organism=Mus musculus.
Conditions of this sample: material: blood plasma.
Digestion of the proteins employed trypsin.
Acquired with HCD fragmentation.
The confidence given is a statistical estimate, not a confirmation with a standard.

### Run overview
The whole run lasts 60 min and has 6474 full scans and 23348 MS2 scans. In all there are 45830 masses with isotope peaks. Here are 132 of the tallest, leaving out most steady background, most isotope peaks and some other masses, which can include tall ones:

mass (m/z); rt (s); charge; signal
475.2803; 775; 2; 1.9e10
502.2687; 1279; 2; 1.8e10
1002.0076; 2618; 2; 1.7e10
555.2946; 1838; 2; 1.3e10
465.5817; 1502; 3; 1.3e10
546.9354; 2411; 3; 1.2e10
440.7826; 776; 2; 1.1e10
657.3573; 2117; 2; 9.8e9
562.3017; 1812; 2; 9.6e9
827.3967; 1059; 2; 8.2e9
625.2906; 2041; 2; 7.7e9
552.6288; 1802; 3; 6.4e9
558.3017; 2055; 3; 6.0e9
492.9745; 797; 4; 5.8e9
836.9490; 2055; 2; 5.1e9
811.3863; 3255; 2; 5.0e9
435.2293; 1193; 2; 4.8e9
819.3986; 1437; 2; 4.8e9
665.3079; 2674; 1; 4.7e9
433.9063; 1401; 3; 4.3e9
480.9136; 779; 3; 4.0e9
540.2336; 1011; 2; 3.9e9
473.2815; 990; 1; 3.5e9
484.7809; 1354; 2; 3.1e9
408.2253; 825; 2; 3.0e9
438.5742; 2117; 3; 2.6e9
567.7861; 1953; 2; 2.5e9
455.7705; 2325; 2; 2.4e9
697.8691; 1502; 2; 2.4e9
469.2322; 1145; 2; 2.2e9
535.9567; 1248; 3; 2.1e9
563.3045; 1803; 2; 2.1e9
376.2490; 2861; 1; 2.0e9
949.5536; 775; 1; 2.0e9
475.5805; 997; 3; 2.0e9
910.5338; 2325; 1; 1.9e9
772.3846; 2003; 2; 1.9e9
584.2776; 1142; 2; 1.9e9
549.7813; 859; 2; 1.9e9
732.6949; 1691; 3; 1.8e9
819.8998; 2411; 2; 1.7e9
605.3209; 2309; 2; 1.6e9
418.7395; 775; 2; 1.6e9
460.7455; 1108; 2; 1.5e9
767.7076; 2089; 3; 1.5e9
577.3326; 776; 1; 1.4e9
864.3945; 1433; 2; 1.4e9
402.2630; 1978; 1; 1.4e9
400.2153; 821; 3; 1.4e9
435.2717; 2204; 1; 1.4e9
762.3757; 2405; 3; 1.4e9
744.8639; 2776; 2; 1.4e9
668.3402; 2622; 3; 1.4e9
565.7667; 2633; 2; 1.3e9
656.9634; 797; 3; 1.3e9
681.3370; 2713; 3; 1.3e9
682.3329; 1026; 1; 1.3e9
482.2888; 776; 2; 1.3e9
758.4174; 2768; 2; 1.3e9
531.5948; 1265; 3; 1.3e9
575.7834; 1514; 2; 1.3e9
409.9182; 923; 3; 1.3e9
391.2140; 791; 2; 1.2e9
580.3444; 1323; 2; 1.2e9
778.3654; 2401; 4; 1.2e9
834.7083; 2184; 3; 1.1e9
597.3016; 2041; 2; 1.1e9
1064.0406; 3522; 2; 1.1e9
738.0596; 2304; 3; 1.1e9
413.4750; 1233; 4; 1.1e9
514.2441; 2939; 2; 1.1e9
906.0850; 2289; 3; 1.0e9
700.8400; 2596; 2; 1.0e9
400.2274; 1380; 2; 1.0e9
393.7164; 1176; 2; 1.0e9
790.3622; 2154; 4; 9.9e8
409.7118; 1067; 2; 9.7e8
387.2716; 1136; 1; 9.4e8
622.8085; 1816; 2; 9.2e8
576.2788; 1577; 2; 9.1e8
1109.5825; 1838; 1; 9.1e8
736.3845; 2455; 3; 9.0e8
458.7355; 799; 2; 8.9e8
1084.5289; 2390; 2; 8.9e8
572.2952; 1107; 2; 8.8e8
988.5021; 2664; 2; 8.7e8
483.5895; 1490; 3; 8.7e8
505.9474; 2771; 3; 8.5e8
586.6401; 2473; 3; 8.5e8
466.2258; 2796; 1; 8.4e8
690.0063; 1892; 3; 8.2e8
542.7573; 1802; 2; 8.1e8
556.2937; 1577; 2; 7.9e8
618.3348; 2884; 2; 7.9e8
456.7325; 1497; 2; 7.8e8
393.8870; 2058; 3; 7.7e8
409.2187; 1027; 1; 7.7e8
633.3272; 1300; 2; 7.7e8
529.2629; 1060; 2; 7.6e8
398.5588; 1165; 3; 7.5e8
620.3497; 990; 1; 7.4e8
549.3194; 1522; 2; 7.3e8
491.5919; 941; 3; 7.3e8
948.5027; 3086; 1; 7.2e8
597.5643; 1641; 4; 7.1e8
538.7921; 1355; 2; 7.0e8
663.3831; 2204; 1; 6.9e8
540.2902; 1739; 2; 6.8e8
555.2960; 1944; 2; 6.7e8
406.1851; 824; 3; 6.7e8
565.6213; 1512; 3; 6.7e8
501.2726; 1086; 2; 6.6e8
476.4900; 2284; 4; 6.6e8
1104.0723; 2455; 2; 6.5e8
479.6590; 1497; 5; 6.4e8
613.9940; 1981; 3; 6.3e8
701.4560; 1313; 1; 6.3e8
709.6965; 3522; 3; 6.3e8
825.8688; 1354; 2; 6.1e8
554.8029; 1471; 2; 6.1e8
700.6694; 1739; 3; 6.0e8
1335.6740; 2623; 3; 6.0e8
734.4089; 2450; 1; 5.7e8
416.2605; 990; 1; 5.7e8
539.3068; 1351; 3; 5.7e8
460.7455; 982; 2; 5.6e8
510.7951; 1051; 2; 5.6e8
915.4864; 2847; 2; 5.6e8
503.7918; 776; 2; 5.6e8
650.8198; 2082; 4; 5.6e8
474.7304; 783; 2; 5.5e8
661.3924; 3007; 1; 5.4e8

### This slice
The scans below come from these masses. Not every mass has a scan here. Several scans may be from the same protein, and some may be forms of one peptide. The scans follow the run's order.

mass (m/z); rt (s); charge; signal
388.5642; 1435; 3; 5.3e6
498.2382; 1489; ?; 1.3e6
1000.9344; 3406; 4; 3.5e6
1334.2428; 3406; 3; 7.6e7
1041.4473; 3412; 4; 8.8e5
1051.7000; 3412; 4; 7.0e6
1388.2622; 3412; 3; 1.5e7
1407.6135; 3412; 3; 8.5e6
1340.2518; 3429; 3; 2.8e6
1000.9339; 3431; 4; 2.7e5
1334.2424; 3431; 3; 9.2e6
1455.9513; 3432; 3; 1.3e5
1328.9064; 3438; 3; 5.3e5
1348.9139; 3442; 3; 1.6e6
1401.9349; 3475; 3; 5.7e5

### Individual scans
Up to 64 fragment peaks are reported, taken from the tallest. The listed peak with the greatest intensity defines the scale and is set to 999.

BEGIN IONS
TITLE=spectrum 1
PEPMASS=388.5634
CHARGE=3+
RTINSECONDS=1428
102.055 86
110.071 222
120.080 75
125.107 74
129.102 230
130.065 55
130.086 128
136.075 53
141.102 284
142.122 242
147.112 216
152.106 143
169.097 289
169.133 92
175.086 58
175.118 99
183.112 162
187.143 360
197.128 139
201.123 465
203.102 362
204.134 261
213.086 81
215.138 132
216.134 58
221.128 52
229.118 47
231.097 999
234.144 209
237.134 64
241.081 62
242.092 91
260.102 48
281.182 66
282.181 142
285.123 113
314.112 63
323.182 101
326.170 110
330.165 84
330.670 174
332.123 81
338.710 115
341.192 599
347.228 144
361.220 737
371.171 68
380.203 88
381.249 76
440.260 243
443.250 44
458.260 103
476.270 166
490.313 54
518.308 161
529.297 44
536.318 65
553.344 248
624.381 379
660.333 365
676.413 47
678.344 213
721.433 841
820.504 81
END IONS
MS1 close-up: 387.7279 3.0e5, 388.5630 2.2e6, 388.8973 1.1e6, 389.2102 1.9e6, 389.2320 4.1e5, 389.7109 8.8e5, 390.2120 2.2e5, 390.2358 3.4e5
Peak assignments: y1 147.112, y2 341.192, y3 440.260, y4 553.344, y5 624.381, y6 721.433, y6 2+ 361.220, y7 820.504, b2 215.138, b4 443.250, y1-H2O 129.102, y1-NH3 130.086, y2-H2O 323.182, y4-NH3 536.318, b2-H2O 197.128, b3-H2O 326.170, a2 187.143, internal PAL 282.181, internal TEV 330.165, internal VPAL 381.249, imm E 102.055, imm H 110.071
Candidate: LTEVPALVH(cam)K
P(correct): 0.75
Protein: Pregnancy zone protein (Pzp, Q61838), if the peptide is right

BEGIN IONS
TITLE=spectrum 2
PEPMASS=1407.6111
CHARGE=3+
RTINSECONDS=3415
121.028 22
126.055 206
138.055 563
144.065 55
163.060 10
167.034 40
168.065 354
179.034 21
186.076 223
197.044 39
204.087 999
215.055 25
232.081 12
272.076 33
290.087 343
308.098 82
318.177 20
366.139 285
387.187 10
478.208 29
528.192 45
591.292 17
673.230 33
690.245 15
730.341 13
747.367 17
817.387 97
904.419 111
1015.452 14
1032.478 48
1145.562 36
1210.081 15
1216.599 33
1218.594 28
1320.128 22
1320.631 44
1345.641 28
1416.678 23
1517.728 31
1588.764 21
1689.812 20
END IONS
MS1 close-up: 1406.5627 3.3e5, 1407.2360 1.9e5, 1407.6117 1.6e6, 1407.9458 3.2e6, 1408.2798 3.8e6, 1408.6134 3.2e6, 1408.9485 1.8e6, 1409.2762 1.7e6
Peak assignments: y3 318.177, y4 478.208, y5 591.292, y7 817.387, y8 904.419, y9 1032.478, y10 1145.562, y11 1216.599, y12 1345.641, y13 1416.678, y14 1517.728, y15 1588.764, y16 1689.812, b4 387.187, b7 747.367, y9-NH3 1015.452, b7-NH3 730.341, HexNAc fragment 138.055, HexNAc fragment 144.065, HexNAc-2H2O 168.065, HexNAc-H2O 186.076, HexNAc 204.087, HexHexNAc 366.139, Hex2HexNAc 528.192, Y0 2+ 1218.594, Y1 2+ 1320.128, Y1 2+ M+1 1320.631
Candidate: SLGEVNFTATAEALQSPELC(cam)GNK, glycosylated (about 1785 Da of glycan, composition uncertain)
P(correct): 0.90
Protein: Pregnancy zone protein (Pzp, Q61838)

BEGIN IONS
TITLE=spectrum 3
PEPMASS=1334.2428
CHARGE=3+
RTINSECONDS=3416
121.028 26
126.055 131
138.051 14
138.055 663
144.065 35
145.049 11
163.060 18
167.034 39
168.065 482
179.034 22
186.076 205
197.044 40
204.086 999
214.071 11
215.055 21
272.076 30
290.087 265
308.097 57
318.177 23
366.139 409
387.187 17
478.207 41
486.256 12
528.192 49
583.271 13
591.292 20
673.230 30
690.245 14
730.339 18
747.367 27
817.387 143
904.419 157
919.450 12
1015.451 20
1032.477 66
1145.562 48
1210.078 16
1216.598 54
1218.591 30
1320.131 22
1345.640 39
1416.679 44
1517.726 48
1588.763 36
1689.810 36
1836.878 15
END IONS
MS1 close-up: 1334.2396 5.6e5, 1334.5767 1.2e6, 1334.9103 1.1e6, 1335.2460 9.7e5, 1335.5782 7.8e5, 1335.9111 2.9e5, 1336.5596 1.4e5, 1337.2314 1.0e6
Peak assignments: y3 318.177, y4 478.207, y5 591.292, y7 817.387, y8 904.419, y9 1032.477, y10 1145.562, y11 1216.598, y12 1345.640, y13 1416.679, y14 1517.726, y15 1588.763, y16 1689.810, y17 1836.878, b4 387.187, b5 486.256, b7 747.367, b9 919.450, y9-NH3 1015.451, b6-NH3 583.271, b7-NH3 730.339, HexNAc fragment 138.055, HexNAc fragment 144.065, HexNAc-2H2O 168.065, HexNAc-H2O 186.076, HexNAc 204.086, NeuGc-H2O 290.087, NeuGc 308.097, HexHexNAc 366.139, Hex2HexNAc 528.192, Y0 2+ 1218.591, Y1 2+ 1320.131
Candidate: SLGEVN(HexNAc3Hex4NeuGc1)FTATAEALQSPELC(cam)GNK
P(correct): 0.90
Protein: Pregnancy zone protein (Pzp, Q61838)

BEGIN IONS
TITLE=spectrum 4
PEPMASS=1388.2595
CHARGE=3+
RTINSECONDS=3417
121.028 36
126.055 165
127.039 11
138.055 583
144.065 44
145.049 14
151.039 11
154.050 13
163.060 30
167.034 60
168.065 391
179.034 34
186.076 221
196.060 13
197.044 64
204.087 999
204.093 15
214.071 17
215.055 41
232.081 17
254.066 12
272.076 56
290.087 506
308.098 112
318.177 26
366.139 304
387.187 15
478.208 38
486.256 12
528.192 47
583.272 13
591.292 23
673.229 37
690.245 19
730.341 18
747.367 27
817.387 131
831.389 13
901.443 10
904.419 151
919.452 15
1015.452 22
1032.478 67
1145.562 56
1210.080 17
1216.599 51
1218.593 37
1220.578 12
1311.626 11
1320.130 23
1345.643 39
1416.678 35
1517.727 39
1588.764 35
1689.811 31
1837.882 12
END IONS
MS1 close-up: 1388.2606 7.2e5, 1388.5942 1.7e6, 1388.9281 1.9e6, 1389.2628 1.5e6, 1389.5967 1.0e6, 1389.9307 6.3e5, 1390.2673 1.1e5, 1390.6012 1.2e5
Peak assignments: y3 318.177, y4 478.208, y5 591.292, y7 817.387, y8 904.419, y9 1032.478, y10 1145.562, y11 1216.599, y12 1345.643, y13 1416.678, y14 1517.727, y15 1588.764, y16 1689.811, b4 387.187, b5 486.256, b7 747.367, b9 919.452, b12 1220.578, y9-NH3 1015.452, b6-NH3 583.272, b7-NH3 730.341, b8-NH3 831.389, b9-H2O 901.443, HexNAc fragment 138.055, HexNAc fragment 144.065, HexNAc-2H2O 168.065, HexNAc-H2O 186.076, HexNAc 204.087, NeuGc-H2O 290.087, NeuGc 308.098, HexHexNAc 366.139, Hex2HexNAc 528.192, Y0 2+ 1218.593, Y1 2+ 1320.130
Candidate: SLGEVN(HexNAc3Hex5NeuGc1)FTATAEALQSPELC(cam)GNK
P(correct): 0.90
Protein: Pregnancy zone protein (Pzp, Q61838)

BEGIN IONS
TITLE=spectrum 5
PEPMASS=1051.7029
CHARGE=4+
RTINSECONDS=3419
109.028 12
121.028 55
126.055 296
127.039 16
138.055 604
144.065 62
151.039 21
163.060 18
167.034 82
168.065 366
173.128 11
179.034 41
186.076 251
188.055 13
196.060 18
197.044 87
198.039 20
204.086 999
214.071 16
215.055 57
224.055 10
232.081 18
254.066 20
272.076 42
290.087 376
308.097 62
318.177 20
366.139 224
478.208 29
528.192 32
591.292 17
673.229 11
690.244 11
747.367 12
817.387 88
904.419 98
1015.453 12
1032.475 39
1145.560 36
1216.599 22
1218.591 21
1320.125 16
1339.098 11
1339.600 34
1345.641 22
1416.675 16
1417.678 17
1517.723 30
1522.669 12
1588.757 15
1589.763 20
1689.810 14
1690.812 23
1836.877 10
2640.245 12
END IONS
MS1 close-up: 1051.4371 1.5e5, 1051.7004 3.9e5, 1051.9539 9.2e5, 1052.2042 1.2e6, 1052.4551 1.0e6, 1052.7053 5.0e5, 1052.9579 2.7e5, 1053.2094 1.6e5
Peak assignments: y3 318.177, y4 478.208, y5 591.292, y7 817.387, y8 904.419, y9 1032.475, y10 1145.560, y11 1216.599, y12 1345.641, y13 1416.675, y14 1517.723, y15 1588.757, y16 1689.810, y17 1836.877, b7 747.367, y9-NH3 1015.453, a2 173.128, HexNAc fragment 138.055, HexNAc fragment 144.065, HexNAc-2H2O 168.065, HexNAc-H2O 186.076, HexNAc 204.086, NeuGc-H2O 290.087, NeuGc 308.097, HexHexNAc 366.139, Hex2HexNAc 528.192, Y0 2+ 1218.591, Y1 2+ 1320.125, y13 M+1 1417.678, y15 M+1 1589.763, y16 M+1 1690.812
Candidate: SLGEVN(HexNAc4Hex4NeuGc1)FTATAEALQSPELC(cam)GNK
P(correct): 0.90
Protein: Pregnancy zone protein (Pzp, Q61838)

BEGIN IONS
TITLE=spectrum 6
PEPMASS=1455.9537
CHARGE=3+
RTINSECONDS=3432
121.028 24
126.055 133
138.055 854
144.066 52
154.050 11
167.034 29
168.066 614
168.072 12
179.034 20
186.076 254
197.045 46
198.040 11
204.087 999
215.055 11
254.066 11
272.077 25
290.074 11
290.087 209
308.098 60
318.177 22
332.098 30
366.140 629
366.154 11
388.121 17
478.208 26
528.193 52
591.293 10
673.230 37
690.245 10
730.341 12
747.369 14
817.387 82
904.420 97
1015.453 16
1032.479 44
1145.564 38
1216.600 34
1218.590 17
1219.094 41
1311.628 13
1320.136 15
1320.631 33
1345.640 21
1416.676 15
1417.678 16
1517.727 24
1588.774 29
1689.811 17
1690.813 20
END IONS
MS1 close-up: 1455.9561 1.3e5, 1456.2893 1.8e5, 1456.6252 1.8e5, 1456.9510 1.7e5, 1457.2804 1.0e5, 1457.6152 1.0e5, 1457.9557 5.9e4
Peak assignments: y3 318.177, y4 478.208, y5 591.293, y7 817.387, y8 904.420, y9 1032.479, y10 1145.564, y11 1216.600, y12 1345.640, y13 1416.676, y14 1517.727, y15 1588.774, y16 1689.811, b7 747.369, y9-NH3 1015.453, b7-NH3 730.341, HexNAc fragment 138.055, HexNAc fragment 144.066, HexNAc-2H2O 168.066, HexNAc-H2O 186.076, HexNAc 204.087, NeuGc-H2O 290.087, NeuGc 308.098, HexHexNAc 366.140, Hex2HexNAc 528.193, Y0 2+ 1218.590, Y1 2+ 1320.136, Y0 2+ M+1 1219.094, Y1 2+ M+1 1320.631, y13 M+1 1417.678, y16 M+1 1690.813
Candidate: SLGEVN(HexNAc4Hex5NeuGc1)FTATAEALQSPELC(cam)GNK
P(correct): 0.90
Protein: Pregnancy zone protein (Pzp, Q61838)

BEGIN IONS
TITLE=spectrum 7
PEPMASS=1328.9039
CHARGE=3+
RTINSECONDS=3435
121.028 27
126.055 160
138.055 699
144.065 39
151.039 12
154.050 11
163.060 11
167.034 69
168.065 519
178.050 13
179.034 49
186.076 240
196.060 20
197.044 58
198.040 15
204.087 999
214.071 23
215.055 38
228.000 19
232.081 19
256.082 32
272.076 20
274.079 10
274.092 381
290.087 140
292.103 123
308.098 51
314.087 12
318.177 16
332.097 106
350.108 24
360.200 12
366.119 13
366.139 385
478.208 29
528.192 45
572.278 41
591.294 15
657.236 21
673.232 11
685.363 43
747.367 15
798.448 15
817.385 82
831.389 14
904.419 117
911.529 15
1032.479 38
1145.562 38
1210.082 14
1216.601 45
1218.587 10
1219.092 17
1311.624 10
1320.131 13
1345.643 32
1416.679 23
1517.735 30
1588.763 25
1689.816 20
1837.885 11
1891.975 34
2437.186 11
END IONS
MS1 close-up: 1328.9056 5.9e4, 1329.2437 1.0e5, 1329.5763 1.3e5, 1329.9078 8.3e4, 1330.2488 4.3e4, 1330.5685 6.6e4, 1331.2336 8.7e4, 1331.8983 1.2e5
Peak assignments: y3 318.177, y4 478.208, y5 591.294, y7 817.385, y8 904.419, y9 1032.479, y10 1145.562, y11 1216.601, y12 1345.643, y13 1416.679, y14 1517.735, y15 1588.763, y16 1689.816, b7 747.367, b8-NH3 831.389, HexNAc fragment 138.055, HexNAc fragment 144.065, HexNAc-2H2O 168.065, HexNAc-H2O 186.076, HexNAc 204.087, NeuAc-H2O 274.092, NeuAc 292.103, HexHexNAc 366.139, Hex2HexNAc 528.192, HexHexNAcNeuAc 657.236, Y0 2+ 1218.587, Y1 2+ 1320.131, Y0 2+ M+1 1219.092
Candidate: SLGEVNFTATAEALQSPELC(cam)GNK plus an N-glycan near 1549 Da; its composition is open
P(correct): 0.90
Protein: Pregnancy zone protein (Pzp, Q61838)

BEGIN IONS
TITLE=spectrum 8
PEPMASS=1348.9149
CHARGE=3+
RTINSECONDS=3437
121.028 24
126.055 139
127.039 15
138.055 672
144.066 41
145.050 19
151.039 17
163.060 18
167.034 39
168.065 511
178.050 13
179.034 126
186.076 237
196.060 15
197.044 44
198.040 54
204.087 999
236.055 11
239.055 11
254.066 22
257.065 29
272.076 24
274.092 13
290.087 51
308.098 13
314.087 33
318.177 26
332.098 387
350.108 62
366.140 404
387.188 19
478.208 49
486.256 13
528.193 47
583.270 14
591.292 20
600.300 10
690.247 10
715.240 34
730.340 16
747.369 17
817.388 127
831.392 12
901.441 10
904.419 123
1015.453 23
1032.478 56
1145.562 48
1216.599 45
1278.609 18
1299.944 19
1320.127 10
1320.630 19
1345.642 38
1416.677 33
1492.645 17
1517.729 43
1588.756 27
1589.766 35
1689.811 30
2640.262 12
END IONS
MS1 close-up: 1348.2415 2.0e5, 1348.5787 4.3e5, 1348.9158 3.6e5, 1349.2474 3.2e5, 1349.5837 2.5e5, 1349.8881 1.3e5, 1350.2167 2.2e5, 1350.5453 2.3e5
Peak assignments: none
Candidate: unknown

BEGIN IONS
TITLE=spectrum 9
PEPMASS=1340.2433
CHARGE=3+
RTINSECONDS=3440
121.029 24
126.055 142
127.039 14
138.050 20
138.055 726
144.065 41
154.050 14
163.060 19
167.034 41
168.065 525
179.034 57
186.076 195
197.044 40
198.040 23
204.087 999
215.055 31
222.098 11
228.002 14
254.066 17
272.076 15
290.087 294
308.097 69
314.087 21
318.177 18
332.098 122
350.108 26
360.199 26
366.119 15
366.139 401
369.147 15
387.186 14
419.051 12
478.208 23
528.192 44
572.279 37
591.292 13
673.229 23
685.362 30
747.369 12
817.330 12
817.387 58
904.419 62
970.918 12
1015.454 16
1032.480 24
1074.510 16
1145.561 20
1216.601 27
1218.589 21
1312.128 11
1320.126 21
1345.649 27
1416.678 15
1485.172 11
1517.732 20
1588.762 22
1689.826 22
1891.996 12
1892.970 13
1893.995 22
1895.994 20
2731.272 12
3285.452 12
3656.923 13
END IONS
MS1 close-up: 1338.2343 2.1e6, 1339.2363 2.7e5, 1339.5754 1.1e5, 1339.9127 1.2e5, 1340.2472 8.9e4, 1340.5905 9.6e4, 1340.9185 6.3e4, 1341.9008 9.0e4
Peak assignments: y3 318.177, y4 478.208, y5 591.292, y7 817.387, y8 904.419, y9 1032.480, y10 1145.561, y11 1216.601, y12 1345.649, y13 1416.678, y14 1517.732, y15 1588.762, b4 387.186, b7 747.369, y9-NH3 1015.454, b11-NH3 1074.510, HexNAc fragment 138.055, HexNAc fragment 144.065, HexNAc-2H2O 168.065, HexNAc-H2O 186.076, HexNAc 204.087, HexHexNAc 366.139, Hex2HexNAc 528.192, Y0 2+ 1218.589, Y1 2+ 1320.126
Candidate: SLGEVNFTATAEALQSPELC(cam)GNK plus an N-glycan near 1582 Da; its composition is open, taking the precursor as the M+1 isotope peak
P(correct): 0.90
Protein: Pregnancy zone protein (Pzp, Q61838)

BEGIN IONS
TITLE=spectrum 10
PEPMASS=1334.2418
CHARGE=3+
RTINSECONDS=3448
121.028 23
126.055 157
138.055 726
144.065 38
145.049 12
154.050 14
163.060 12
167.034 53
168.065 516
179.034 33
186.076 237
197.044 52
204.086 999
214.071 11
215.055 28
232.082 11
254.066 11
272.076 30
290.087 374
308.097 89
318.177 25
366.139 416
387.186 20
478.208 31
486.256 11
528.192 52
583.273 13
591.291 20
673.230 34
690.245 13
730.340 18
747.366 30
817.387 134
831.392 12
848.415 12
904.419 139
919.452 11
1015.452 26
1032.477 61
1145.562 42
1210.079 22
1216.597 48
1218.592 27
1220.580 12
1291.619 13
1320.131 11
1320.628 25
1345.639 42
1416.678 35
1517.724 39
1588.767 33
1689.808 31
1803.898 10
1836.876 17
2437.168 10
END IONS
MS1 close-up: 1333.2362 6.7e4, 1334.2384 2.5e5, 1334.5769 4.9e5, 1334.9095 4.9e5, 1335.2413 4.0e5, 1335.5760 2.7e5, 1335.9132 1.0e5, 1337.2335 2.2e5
Peak assignments: y3 318.177, y4 478.208, y5 591.291, y7 817.387, y8 904.419, y9 1032.477, y10 1145.562, y11 1216.597, y12 1345.639, y13 1416.678, y14 1517.724, y15 1588.767, y16 1689.808, y17 1836.876, b4 387.186, b5 486.256, b7 747.366, b8 848.415, b9 919.452, b12 1220.580, b13 1291.619, y9-NH3 1015.452, b6-NH3 583.273, b7-NH3 730.340, b8-NH3 831.392, HexNAc fragment 138.055, HexNAc fragment 144.065, HexNAc-2H2O 168.065, HexNAc-H2O 186.076, HexNAc 204.086, NeuGc-H2O 290.087, NeuGc 308.097, HexHexNAc 366.139, Hex2HexNAc 528.192, Y0 2+ 1218.592, Y1 2+ 1320.131, Y1 2+ M+1 1320.628
Candidate: SLGEVN(HexNAc3Hex4NeuGc1)FTATAEALQSPELC(cam)GNK
P(correct): 0.90
Protein: Pregnancy zone protein (Pzp, Q61838)

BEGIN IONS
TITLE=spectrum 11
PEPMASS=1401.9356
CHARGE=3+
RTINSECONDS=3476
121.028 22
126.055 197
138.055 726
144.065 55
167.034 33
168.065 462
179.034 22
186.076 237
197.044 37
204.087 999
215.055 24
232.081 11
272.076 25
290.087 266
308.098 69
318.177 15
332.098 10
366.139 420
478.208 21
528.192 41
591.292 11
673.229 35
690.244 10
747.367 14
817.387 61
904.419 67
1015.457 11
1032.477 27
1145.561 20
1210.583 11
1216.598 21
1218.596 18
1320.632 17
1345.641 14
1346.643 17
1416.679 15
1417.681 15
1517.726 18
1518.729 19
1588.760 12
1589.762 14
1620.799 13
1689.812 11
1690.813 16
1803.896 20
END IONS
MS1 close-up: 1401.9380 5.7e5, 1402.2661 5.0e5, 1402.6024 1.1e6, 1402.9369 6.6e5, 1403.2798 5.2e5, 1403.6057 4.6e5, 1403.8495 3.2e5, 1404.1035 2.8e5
Peak assignments: none
Candidate: unassigned

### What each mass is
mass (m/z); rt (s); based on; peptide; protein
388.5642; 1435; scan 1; LTEVPALVH(cam)K (uncertain); Pzp, if the peptide is right
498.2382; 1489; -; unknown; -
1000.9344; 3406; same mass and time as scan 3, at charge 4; SLGEVN(HexNAc3Hex4NeuGc1)FTATAEALQSPELC(cam)GNK; Pzp
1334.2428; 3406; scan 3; SLGEVN(HexNAc3Hex4NeuGc1)FTATAEALQSPELC(cam)GNK; Pzp
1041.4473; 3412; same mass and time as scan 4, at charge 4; SLGEVN(HexNAc3Hex5NeuGc1)FTATAEALQSPELC(cam)GNK; Pzp
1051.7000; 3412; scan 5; SLGEVN(HexNAc4Hex4NeuGc1)FTATAEALQSPELC(cam)GNK; Pzp
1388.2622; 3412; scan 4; SLGEVN(HexNAc3Hex5NeuGc1)FTATAEALQSPELC(cam)GNK; Pzp
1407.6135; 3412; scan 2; SLGEVNFTATAEALQSPELC(cam)GNK plus an N-glycan near 1785 Da; its composition is open; Pzp
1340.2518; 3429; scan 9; SLGEVNFTATAEALQSPELC(cam)GNK carrying about 1582 Da of N-glycan of unsettled composition, taking the precursor as the M+1 isotope peak; Pzp
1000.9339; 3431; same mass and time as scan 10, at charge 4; SLGEVN(HexNAc3Hex4NeuGc1)FTATAEALQSPELC(cam)GNK; Pzp
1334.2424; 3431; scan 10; SLGEVN(HexNAc3Hex4NeuGc1)FTATAEALQSPELC(cam)GNK; Pzp
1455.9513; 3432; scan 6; SLGEVN(HexNAc4Hex5NeuGc1)FTATAEALQSPELC(cam)GNK; Pzp
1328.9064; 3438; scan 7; SLGEVNFTATAEALQSPELC(cam)GNK carrying about 1549 Da of N-glycan of unsettled composition; Pzp
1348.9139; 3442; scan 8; unknown; -
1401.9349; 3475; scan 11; unknown; -